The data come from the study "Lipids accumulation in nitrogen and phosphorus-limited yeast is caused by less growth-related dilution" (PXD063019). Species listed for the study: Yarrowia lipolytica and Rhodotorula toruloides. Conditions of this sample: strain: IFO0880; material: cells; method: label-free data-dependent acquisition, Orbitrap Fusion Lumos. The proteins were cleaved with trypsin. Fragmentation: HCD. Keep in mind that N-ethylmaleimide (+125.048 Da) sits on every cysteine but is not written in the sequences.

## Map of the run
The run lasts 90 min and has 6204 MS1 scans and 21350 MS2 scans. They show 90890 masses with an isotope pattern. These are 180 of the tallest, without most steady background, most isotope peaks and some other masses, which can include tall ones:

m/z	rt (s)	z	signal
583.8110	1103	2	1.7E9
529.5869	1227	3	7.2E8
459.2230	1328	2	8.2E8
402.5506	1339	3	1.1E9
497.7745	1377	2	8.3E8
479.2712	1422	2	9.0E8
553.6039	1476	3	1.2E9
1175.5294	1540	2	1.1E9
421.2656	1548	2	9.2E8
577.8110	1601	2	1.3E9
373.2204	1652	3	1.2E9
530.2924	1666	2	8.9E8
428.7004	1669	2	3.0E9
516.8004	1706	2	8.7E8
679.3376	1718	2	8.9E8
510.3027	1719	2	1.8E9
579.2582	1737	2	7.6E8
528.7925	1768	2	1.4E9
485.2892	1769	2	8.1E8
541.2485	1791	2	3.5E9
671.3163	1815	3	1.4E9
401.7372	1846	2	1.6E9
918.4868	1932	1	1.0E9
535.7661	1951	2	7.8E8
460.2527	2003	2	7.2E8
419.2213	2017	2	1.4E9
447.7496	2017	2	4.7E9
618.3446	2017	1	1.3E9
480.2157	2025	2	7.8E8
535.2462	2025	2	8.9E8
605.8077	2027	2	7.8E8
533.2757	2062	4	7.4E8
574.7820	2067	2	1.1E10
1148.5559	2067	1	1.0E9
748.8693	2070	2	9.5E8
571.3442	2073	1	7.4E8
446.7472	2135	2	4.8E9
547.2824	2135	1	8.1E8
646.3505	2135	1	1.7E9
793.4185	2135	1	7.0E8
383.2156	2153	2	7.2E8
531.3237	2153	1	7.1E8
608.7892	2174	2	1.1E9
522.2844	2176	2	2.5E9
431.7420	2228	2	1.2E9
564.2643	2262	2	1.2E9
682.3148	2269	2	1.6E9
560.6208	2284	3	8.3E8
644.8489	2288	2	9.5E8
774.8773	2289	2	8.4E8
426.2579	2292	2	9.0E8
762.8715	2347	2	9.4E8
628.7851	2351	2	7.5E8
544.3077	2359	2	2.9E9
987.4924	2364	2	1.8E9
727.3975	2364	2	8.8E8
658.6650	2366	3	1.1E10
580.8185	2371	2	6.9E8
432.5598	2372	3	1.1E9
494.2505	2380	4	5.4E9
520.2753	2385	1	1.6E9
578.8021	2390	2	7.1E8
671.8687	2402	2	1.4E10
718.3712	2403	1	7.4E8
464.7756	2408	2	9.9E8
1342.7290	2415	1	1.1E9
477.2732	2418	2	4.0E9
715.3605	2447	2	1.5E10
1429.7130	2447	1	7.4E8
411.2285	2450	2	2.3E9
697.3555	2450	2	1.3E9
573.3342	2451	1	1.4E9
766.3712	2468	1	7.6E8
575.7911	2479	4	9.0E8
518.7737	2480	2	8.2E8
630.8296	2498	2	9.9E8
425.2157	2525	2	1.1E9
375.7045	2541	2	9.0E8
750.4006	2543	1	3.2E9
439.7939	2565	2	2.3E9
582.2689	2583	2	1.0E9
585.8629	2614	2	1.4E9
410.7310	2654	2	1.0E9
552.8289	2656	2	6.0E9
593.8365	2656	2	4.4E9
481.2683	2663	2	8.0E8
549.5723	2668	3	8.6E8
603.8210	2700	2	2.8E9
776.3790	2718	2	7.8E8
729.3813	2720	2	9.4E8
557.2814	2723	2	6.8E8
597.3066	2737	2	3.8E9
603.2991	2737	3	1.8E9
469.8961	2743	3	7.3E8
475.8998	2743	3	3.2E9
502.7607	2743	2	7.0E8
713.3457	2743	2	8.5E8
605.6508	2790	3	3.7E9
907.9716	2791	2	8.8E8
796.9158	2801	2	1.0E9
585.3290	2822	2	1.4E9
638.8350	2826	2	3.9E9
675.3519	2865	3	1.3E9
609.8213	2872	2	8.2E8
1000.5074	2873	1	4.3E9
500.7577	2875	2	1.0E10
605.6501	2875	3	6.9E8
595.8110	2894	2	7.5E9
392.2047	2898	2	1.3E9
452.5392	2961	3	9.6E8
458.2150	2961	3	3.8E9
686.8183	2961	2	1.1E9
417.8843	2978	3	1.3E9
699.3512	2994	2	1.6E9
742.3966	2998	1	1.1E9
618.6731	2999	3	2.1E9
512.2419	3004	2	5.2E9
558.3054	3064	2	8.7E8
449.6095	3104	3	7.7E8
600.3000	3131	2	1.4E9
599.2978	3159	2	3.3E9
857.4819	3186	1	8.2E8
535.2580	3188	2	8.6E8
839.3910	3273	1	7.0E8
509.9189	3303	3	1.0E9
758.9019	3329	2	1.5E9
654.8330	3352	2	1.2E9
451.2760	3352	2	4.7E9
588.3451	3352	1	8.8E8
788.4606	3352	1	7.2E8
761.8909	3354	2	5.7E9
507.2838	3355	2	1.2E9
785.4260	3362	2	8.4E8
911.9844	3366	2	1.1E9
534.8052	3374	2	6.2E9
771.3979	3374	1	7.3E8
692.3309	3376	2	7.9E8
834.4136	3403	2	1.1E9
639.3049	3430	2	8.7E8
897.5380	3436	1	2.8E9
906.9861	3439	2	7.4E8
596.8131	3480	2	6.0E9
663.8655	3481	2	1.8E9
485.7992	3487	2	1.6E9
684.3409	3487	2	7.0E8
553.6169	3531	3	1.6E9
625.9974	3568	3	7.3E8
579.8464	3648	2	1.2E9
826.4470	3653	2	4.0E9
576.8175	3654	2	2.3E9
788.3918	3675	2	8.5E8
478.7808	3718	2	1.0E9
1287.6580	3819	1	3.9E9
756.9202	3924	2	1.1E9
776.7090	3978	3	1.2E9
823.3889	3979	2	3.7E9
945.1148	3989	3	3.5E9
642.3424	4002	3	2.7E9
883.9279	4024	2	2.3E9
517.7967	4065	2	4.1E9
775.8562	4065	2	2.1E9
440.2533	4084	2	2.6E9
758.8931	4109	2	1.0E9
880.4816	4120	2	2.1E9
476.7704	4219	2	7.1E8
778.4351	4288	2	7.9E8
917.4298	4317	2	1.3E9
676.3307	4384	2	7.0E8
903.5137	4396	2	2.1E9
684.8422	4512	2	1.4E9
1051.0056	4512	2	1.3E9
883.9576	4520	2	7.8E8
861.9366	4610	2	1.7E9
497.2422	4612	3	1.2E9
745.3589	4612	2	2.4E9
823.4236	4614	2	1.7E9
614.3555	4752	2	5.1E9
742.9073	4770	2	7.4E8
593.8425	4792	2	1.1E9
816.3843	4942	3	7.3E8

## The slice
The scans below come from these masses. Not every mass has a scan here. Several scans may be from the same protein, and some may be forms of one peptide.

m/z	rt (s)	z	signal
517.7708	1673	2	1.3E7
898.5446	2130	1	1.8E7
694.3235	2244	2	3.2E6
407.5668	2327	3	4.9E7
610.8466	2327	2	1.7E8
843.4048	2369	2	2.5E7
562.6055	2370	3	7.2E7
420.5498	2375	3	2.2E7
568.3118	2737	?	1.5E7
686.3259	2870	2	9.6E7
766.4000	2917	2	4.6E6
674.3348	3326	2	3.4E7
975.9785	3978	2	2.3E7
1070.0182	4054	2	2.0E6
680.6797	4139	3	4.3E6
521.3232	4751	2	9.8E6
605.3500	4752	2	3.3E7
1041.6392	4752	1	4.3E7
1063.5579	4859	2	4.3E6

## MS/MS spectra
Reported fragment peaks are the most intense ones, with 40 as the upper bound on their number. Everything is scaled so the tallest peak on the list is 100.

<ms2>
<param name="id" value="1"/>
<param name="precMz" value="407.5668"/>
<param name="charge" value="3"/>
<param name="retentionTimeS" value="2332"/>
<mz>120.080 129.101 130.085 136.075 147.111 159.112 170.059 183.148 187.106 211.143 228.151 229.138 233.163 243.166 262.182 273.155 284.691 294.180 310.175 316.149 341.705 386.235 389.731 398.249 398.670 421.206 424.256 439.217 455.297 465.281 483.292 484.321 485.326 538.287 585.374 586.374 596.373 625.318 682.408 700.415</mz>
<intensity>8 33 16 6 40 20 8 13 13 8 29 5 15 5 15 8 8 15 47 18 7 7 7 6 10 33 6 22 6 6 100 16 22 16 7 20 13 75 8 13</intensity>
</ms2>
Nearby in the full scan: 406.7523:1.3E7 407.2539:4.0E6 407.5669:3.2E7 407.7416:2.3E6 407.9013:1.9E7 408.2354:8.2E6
Ion assignments: y1-H2O+ at 129.101, y1-NH3+ at 130.085, imm. Y at 136.075, y1+ at 147.111, int. SV-CO at 159.112, int. PI-CO at 183.148, int. SV at 187.106, int. PI at 211.143, b3+ at 273.155, y2+ at 310.175, int. SVE at 316.149, y3-H2O+ at 421.206, y3+ at 439.217, a5+ at 455.297, b5-H2O+ at 465.281, b5+ at 483.292, y4+ at 538.287, b6+ at 596.373, y5+ at 625.318
Proposed sequence: SGKPIISVEYK - 0.99
From: Heat shock protein 70 family (AAT19DRAFT_9983, A0A2T0A1H5)

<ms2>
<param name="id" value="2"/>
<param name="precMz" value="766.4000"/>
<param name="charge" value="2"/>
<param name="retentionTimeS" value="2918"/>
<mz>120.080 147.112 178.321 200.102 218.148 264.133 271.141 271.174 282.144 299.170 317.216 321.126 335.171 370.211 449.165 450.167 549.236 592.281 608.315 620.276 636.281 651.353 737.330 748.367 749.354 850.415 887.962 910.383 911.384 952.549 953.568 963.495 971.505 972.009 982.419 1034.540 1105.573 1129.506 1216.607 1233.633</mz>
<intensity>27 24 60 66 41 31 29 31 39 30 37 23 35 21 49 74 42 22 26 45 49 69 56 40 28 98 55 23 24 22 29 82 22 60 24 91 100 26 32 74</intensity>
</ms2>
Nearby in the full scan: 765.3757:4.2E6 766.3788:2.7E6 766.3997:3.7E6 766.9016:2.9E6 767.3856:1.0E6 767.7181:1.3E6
Ion assignments: y1+ at 147.112, b3+ at 200.102, int. QAA at 271.141, a4+ at 271.174, b4+ at 299.170, y12-H2O++ at 608.315, y6+ at 636.281, y7+ at 737.330, y8+ at 850.415, y9+ at 963.495, y10+ at 1034.540, y11+ at 1105.573, y12-NH3+ at 1216.607, y12+ at 1233.633
Proposed sequence: GAAVQAAILTGDTSEK - 0.99
From: Heat shock protein 70 family (AAT19DRAFT_9983, A0A2T0A1H5)

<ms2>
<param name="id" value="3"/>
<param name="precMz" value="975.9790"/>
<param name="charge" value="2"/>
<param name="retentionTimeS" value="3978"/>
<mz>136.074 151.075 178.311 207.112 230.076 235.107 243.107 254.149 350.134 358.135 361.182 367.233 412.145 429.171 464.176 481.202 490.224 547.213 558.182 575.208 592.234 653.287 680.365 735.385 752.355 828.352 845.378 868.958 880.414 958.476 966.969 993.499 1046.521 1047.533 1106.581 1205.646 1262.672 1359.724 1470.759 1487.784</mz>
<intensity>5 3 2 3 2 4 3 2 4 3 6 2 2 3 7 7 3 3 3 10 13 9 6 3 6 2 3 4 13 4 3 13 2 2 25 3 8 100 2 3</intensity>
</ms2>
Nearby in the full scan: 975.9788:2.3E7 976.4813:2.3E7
Ion assignments: imm. Y at 136.074, a2+ at 207.112, int. DN at 230.076, b2+ at 235.107, int. NQ at 243.107, int. PGV at 254.149, b3+ at 350.134, int. DNQ at 358.135, y3+ at 361.182, int. PGVL at 367.233, int. ADNQ at 429.171, b4+ at 464.176, y4+ at 490.224, b5-NH3+ at 575.208, b5+ at 592.234, y5+ at 653.287, y12++ at 680.365, y13-H2O++ at 735.385, y6+ at 752.355, b8-NH3+ at 828.352, b8+ at 845.378, y7+ at 880.414, p-H2O++ at 966.969, y8+ at 993.499, y9+ at 1106.581, y10+ at 1205.646, y11+ at 1262.672, y12+ at 1359.724, y13-NH3+ at 1470.759, y13+ at 1487.784
Proposed sequence: YADNQPGVLIQVYEGER - 0.99
From: Heat shock protein 70 family (AAT19DRAFT_9983, A0A2T0A1H5)

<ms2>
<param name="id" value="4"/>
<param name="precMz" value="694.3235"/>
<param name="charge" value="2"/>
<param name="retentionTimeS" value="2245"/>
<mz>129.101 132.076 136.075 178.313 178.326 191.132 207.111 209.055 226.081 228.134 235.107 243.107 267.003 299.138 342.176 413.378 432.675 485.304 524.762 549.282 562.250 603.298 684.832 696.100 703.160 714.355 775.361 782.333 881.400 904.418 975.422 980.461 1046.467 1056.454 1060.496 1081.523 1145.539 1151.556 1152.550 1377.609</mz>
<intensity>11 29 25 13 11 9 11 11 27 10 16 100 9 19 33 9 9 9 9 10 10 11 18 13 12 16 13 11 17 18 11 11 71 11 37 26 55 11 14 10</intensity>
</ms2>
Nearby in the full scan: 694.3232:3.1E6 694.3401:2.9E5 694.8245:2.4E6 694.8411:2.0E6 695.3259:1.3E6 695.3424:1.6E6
Ion assignments: b2-NH3+ at 226.081, int. QV at 228.134, b2+ at 243.107, b3+ at 342.176, b10++ at 562.250, y6+ at 714.355, y9+ at 1046.467, y10+ at 1145.539
Proposed sequence: NQVAM[Oxidation]NPHNTVF - 0.90
From: Heat shock protein 70 family (AAT19DRAFT_9983, A0A2T0A1H5)

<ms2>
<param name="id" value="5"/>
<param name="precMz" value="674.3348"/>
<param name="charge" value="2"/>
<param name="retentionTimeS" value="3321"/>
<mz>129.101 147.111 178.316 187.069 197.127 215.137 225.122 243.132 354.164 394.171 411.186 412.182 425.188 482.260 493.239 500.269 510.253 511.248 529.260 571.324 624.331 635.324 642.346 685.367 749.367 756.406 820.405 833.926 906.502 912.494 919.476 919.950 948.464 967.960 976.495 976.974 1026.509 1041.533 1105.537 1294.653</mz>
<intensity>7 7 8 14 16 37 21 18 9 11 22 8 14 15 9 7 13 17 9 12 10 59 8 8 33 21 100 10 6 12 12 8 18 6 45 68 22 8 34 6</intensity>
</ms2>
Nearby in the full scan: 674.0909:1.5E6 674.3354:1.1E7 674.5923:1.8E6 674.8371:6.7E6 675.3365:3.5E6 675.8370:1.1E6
Ion assignments: y1-H2O+ at 129.101, y1+ at 147.111, int. EG at 187.069, a2+ at 215.137, b2-H2O+ at 225.122, b2+ at 243.132, b3-H2O+ at 354.164, b4-H2O+ at 411.186, y3+ at 425.188, b5-H2O+ at 510.253, y5-CH4SO+ at 571.324, y5+ at 635.324, y6-CH4SO+ at 685.367, y6+ at 749.367, y7-CH4SO+ at 756.406, y7+ at 820.405, y9-CH4SO+ at 912.494, y8+ at 919.476, y9+ at 976.495, y10-CH4SO+ at 1041.533, y10+ at 1105.537
Proposed sequence: ELEGVANPIMM[Oxidation]K - 0.55 or ELEGVANPIM[Oxidation]MK - 0.45
These differ only in where the modification sits.
From: Heat shock protein 70 family (AAT19DRAFT_9983, A0A2T0A1H5)

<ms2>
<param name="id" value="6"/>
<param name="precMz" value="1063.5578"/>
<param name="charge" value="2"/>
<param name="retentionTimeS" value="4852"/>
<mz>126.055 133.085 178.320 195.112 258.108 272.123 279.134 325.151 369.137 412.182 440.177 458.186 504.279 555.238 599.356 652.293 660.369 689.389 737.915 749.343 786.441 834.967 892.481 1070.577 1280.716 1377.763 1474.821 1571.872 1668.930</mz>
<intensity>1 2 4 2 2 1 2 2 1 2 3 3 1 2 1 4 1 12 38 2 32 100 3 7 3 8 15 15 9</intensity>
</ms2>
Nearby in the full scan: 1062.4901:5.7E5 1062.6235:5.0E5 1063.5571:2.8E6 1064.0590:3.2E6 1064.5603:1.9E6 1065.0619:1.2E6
Ion assignments: int. PP at 195.112, int. AAD at 258.108, b3+ at 272.123, b4-H2O+ at 325.151, b5-H2O+ at 440.177, b5+ at 458.186, y4+ at 504.279, b6+ at 555.238, int. PPPPPL at 599.356, b7+ at 652.293, y6+ at 660.369, y13++ at 689.389, y14++ at 737.915, b8+ at 749.343, y15++ at 786.441, y16++ at 834.967, y17++ at 892.481, y10+ at 1070.577, y12+ at 1280.716, y13+ at 1377.763, y14+ at 1474.821, y15+ at 1571.872, y16+ at 1668.930
Proposed sequence: EAAADPPPPPLPALEGVVTER - 0.99
From: BY PROTMAP: gi|342321375|gb|EGU13309.1| A-agglutinin anchorage subunit [Rhodotorula glutinis ATCC 204091] (FGENESH: predicted gene_9.151, A0A0K3CGV8)

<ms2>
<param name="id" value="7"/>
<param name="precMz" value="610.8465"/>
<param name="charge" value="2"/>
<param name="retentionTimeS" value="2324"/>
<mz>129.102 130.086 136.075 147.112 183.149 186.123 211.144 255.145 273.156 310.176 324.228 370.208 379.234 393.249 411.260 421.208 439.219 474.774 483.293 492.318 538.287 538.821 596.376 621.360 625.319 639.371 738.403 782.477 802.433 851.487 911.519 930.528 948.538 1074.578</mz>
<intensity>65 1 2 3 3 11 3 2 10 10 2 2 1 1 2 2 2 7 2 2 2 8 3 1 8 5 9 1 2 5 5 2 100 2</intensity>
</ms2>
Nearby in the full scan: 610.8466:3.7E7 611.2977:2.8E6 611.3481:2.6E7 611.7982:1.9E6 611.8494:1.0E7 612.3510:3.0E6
Same neutral mass as scan 1, at another charge and at about the same time. The peaks in common include scan 1's b3+, b5+, b6+, y1+, y2+, y3+, y4+ and y5+.
Ion assignments: y1-H2O+ at 129.102, y1-NH3+ at 130.086, imm. Y at 136.075, y1+ at 147.112, int. PI-CO at 183.149, int. GK at 186.123, int. PI at 211.144, b3-H2O+ at 255.145, b3+ at 273.156, y2+ at 310.176, int. PII at 324.228, b4+ at 370.208, int. PIIS at 411.260, y3-H2O+ at 421.208, y3+ at 439.219, y8++ at 474.774, b5+ at 483.293, y4+ at 538.287, y9++ at 538.821, b6+ at 596.376, y5+ at 625.319, int. PIISVE at 639.371, y6+ at 738.403, b8+ at 782.477, y7+ at 851.487, b9+ at 911.519, y8-H2O+ at 930.528, y8+ at 948.538, b10+ at 1074.578
Proposed sequence: SGKPIISVEYK - 0.99
From: Heat shock protein 70 family (AAT19DRAFT_9983, A0A2T0A1H5)

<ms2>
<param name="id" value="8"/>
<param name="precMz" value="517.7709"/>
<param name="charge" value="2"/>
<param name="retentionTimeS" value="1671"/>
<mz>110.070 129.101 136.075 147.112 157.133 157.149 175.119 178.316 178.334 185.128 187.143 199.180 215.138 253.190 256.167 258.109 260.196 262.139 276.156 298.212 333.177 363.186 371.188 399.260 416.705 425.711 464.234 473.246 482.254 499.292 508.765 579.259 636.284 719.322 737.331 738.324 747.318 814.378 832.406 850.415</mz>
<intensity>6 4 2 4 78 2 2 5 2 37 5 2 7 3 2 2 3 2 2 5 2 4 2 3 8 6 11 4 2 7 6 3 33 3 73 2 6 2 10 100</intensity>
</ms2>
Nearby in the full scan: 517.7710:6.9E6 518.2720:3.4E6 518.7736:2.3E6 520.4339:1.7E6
Against scan 2, this peptide measures about 497.26 Da lighter. Shared peaks include scan 2's y1+, y6+, y7+ and y8+.
Ion assignments: y1-H2O+ at 129.101, y1+ at 147.112, a2+ at 157.133, b2+ at 185.128, int. LT-CO at 187.143, int. LT at 215.138, y2+ at 276.156, b3+ at 298.212, y3+ at 363.186, b4+ at 399.260, y8-H2O++ at 416.705, y8++ at 425.711, y4+ at 464.234, y9-H2O++ at 473.246, y9++ at 482.254, p-H2O++ at 508.765, y5+ at 579.259, y6+ at 636.284, y7-H2O+ at 719.322, y7+ at 737.331, y8-H2O+ at 832.406, y8+ at 850.415
Proposed sequence: AILTGDTSEK - 0.99
From: Heat shock protein 70 family (AAT19DRAFT_9983, A0A2T0A1H5)

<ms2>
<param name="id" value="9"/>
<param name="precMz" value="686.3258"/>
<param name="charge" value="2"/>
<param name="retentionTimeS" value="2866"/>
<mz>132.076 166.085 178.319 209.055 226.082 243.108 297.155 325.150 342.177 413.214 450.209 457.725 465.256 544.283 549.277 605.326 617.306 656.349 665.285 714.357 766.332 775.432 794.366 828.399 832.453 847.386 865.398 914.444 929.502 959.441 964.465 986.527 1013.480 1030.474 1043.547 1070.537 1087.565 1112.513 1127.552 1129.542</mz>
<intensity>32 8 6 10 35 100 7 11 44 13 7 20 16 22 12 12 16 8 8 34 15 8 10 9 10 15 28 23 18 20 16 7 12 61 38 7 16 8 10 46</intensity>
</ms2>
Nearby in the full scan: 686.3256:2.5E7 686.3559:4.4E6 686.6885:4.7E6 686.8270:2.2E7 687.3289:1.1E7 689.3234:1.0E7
Compared with scan 4, the neutral mass is about 16.00 Da lighter. The peaks in common include scan 4's b2+, b3+ and y6+. Moved by the same mass: that scan's y9+ to 1030.474, y10+ to 1129.542.
Ion assignments: y1+ at 166.085, b2-NH3+ at 226.082, b2+ at 243.108, b3-NH3+ at 325.150, b3+ at 342.177, b4+ at 413.214, int. PHNT at 450.209, int. PHNTV at 549.277, y5+ at 617.306, y6+ at 714.357, y7+ at 828.399, y8+ at 959.441, y9+ at 1030.474, y10-NH3+ at 1112.513, y10+ at 1129.542
Proposed sequence: NQVAMNPHNTVF - 0.99
From: Heat shock protein 70 family (AAT19DRAFT_9983, A0A2T0A1H5)

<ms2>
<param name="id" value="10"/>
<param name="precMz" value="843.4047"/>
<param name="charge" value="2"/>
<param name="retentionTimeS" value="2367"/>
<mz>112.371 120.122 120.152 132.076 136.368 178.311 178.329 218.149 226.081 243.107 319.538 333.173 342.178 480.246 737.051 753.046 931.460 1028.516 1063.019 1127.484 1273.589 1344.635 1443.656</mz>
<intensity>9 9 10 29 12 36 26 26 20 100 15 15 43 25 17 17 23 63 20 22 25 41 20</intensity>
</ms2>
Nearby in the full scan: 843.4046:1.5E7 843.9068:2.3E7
Against scan 9, the neutral mass is about 314.16 Da heavier. Shared peaks include scan 9's b2+ and b3+. Shifted by that mass: that scan's y1+ to 480.246 (y4+ here), y5+ to 931.460 (y8+ here), y6+ to 1028.516 (y9+ here), y8+ to 1273.589 (y11+ here), y9+ to 1344.635 (y12+ here).
Ion assignments: y2+ at 218.149, b2-NH3+ at 226.081, b2+ at 243.107, y3+ at 333.173, b3+ at 342.178, y4+ at 480.246, y8+ at 931.460, y9+ at 1028.516, y11+ at 1273.589, y12+ at 1344.635
Proposed sequence: NQVAMNPHNTVFDAK - 0.99
From: Heat shock protein 70 family (AAT19DRAFT_9983, A0A2T0A1H5)

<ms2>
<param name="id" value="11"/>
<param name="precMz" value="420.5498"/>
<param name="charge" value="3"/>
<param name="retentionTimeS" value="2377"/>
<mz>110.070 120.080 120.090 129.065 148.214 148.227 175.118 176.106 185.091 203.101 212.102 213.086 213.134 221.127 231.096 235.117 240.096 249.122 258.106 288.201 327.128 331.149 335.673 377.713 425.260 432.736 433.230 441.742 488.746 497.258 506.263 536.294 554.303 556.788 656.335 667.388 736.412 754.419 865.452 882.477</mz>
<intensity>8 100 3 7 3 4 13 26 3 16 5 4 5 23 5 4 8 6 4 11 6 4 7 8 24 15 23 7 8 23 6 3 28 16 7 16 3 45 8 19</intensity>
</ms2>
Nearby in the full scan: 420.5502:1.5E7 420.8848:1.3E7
Ion assignments: imm. H at 110.070, imm. F at 120.080, y1+ at 175.118, int. TE-CO at 203.101, int. TE-H2O at 213.086, y3++ at 213.134, a2+ at 221.127, int. TE at 231.096, int. EQ-H2O at 240.096, b2+ at 249.122, int. EQ at 258.106, y2+ at 288.201, y6++ at 377.713, y3+ at 425.260, y7-H2O++ at 432.736, y7-NH3++ at 433.230, y7++ at 441.742, y8-H2O++ at 497.258, y8++ at 506.263, y4-H2O+ at 536.294, y4+ at 554.303, y9++ at 556.788, y5+ at 667.388, y6-H2O+ at 736.412, y6+ at 754.419, y7-NH3+ at 865.452, y7+ at 882.477
Proposed sequence: FTEQSLEHLR - 0.99
From: BY PROTMAP: gi|342321375|gb|EGU13309.1| A-agglutinin anchorage subunit [Rhodotorula glutinis ATCC 204091] (FGENESH: predicted gene_9.151, A0A0K3CGV8)

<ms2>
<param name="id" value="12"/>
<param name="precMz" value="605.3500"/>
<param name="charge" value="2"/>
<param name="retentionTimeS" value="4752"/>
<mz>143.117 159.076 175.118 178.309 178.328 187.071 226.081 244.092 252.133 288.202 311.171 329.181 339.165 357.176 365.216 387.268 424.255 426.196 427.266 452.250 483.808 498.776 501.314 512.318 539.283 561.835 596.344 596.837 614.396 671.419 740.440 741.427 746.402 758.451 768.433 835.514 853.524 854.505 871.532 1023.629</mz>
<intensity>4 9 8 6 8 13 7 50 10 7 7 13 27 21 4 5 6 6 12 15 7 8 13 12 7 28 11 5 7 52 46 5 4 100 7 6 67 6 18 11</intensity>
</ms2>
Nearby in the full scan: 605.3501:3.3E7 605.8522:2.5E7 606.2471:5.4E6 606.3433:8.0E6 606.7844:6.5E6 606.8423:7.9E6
Ion assignments: a2+ at 159.076, y1+ at 175.118, b2+ at 187.071, b3-H2O+ at 226.081, b3+ at 244.092, y2+ at 288.202, a4+ at 329.181, b4-H2O+ at 339.165, b4+ at 357.176, y3+ at 387.268, y8++ at 427.266, b5-H2O+ at 452.250, y9++ at 483.808, y4+ at 501.314, y10++ at 512.318, b6+ at 539.283, p-H2O++ at 596.344, p-NH3++ at 596.837, y5+ at 614.396, y6+ at 671.419, y7+ at 740.440, y8-H2O+ at 835.514, y8+ at 853.524, y10+ at 1023.629
Proposed sequence: DAGLIS[Dehydrated]GLNVLR - 0.70 or none of these - 0.30
From: Heat shock protein 70 family (AAT19DRAFT_9983, A0A2T0A1H5), if the peptide is right

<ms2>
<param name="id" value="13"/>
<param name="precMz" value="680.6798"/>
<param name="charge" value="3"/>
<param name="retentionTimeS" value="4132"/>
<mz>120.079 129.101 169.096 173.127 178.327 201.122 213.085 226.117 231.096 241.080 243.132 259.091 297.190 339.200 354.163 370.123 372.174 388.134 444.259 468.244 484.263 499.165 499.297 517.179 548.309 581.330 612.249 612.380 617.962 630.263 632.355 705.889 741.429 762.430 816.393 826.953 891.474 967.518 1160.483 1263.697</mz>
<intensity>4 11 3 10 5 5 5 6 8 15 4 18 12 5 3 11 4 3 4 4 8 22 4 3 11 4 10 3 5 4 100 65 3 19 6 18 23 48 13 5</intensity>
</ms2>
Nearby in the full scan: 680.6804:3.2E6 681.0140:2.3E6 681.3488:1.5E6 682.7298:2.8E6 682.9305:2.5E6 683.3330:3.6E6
Ion assignments: imm. F at 120.079, int. PA at 169.096, a2+ at 231.096, b2-H2O+ at 241.080, int. EL at 243.132, b2+ at 259.091, int. PAK at 297.190, int. EEL-H2O at 354.163, b3-H2O+ at 370.123, int. EEL at 372.174, b3+ at 388.134, int. FPAK at 444.259, y8++ at 484.263, b4-H2O+ at 499.165, y4+ at 499.297, b4+ at 517.179, y9++ at 548.309, b5-H2O+ at 612.249, y5+ at 612.380, b5+ at 630.263, y11++ at 632.355, y12++ at 705.889, y6+ at 741.429, y13++ at 762.430, y14++ at 826.953, y15++ at 891.474, y8+ at 967.518, y11+ at 1263.697
Proposed sequence: EEEELFPAKPEEILNPR - 0.99
From: RHTO0S02e08944g1_1 (RHTO0S_02e08944g, A0A061AHC4)

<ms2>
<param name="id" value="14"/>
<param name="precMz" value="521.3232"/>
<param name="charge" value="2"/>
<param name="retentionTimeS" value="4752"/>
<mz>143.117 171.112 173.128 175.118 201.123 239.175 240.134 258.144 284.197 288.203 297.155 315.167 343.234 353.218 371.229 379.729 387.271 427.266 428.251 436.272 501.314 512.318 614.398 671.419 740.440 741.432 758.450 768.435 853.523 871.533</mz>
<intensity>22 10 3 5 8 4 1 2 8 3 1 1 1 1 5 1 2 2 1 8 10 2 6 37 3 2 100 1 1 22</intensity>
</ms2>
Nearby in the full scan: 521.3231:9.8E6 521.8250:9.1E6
Ion assignments: a2+ at 143.117, b2+ at 171.112, int. IS-CO at 173.128, y1+ at 175.118, int. IS at 201.123, int. ISG-H2O at 240.134, int. ISG at 258.144, b3+ at 284.197, y2+ at 288.203, a4+ at 343.234, b4-H2O+ at 353.218, b4+ at 371.229, y7++ at 379.729, y3+ at 387.271, y8-H2O++ at 427.266, b5+ at 428.251, y8++ at 436.272, y4+ at 501.314, p-H2O++ at 512.318, y5+ at 614.398, y6+ at 671.419, y7-H2O+ at 740.440, y7-NH3+ at 741.432, y7+ at 758.450, y8-H2O+ at 853.523, y8+ at 871.533
Proposed sequence: GLISGLNVLR - 0.99
From: Heat shock protein 70 family (AAT19DRAFT_9983, A0A2T0A1H5)

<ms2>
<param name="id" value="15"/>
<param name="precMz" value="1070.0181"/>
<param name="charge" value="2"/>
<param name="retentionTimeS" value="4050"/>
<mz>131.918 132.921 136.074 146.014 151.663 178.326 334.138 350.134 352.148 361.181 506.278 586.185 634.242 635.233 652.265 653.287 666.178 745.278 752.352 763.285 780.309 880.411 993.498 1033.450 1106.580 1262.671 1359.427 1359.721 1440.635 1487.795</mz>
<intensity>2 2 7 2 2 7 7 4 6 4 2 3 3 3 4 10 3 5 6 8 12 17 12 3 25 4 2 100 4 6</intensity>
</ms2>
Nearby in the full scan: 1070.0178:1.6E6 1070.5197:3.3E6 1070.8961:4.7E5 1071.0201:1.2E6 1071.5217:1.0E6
Relative to scan 3, the neutral mass is about 188.08 Da heavier. Shared peaks include that scan's y5+, y6+, y7+, y8+, y9+, y11+, y12+ and y13+. Shifted by that mass: that scan's b5+ to 780.309 (b7+ here), b8+ to 1033.450 (b10+ here).
Ion assignments: imm. Y at 136.074, b3-H2O+ at 334.138, int. YAD at 350.134, b3+ at 352.148, y3+ at 361.181, b6-H2O+ at 634.242, b6-NH3+ at 635.233, y5+ at 653.287, y6+ at 752.352, b7-NH3+ at 763.285, b7+ at 780.309, y7+ at 880.411, y8+ at 993.498, b10+ at 1033.450, y9+ at 1106.580, y11+ at 1262.671, y12+ at 1359.721, y13+ at 1487.795
Proposed sequence: STYADNQPGVLIQVYEGER - 0.99
From: Heat shock protein 70 family (AAT19DRAFT_9983, A0A2T0A1H5)

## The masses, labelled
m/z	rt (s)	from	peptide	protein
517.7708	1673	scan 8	AILTGDTSEK	Heat shock protein 70 family (A0A2T0A1H5)
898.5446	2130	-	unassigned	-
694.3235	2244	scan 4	NQVAM[Oxidation]NPHNTVF	Heat shock protein 70 family (A0A2T0A1H5)
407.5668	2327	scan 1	SGKPIISVEYK	Heat shock protein 70 family (A0A2T0A1H5)
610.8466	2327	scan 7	SGKPIISVEYK	Heat shock protein 70 family (A0A2T0A1H5)
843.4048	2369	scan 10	NQVAMNPHNTVFDAK	Heat shock protein 70 family (A0A2T0A1H5)
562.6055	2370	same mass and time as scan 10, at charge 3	NQVAMNPHNTVFDAK	Heat shock protein 70 family (A0A2T0A1H5)
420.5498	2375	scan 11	FTEQSLEHLR	BY PROTMAP: gi|342321375|gb|EGU13309.1| A-agglutinin anchorage subunit [Rhodotorula glutinis ATCC 204091] (A0A0K3CGV8)
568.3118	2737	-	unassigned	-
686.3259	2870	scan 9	NQVAMNPHNTVF	Heat shock protein 70 family (A0A2T0A1H5)
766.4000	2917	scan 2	GAAVQAAILTGDTSEK	Heat shock protein 70 family (A0A2T0A1H5)
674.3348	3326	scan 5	ELEGVANPIMM[Oxidation]K (site uncertain)	Heat shock protein 70 family (A0A2T0A1H5)
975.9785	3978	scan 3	YADNQPGVLIQVYEGER	Heat shock protein 70 family (A0A2T0A1H5)
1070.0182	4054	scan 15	STYADNQPGVLIQVYEGER	Heat shock protein 70 family (A0A2T0A1H5)
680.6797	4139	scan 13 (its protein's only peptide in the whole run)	EEEELFPAKPEEILNPR	RHTO0S02e08944g1_1 (A0A061AHC4) (rests on one peptide)
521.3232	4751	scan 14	GLISGLNVLR	Heat shock protein 70 family (A0A2T0A1H5)
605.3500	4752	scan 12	DAGLIS[Dehydrated]GLNVLR (uncertain)	Heat shock protein 70 family (A0A2T0A1H5), if the peptide is right
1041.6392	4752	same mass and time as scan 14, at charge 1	GLISGLNVLR	Heat shock protein 70 family (A0A2T0A1H5)
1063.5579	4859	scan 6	EAAADPPPPPLPALEGVVTER	BY PROTMAP: gi|342321375|gb|EGU13309.1| A-agglutinin anchorage subunit [Rhodotorula glutinis ATCC 204091] (A0A0K3CGV8)

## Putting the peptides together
- Scans 1, 2, 3, 4, 5, 7, 8, 9, 10, 14 and 15: 9 peptides of Heat shock protein 70 family (AAT19DRAFT_9983, A0A2T0A1H5). These scans cover residues 56-70, 97-107, 161-170, 371-386, 428-446 and 596-607 of its 663 residues. Scan 12 may belong here too.
- Scans 6 and 11: 2 peptides of BY PROTMAP: gi|342321375|gb|EGU13309.1| A-agglutinin anchorage subunit [Rhodotorula glutinis ATCC 204091] (FGENESH: predicted gene_9.151, A0A0K3CGV8). These scans cover residues 190-199 and 212-232 of its 247 residues.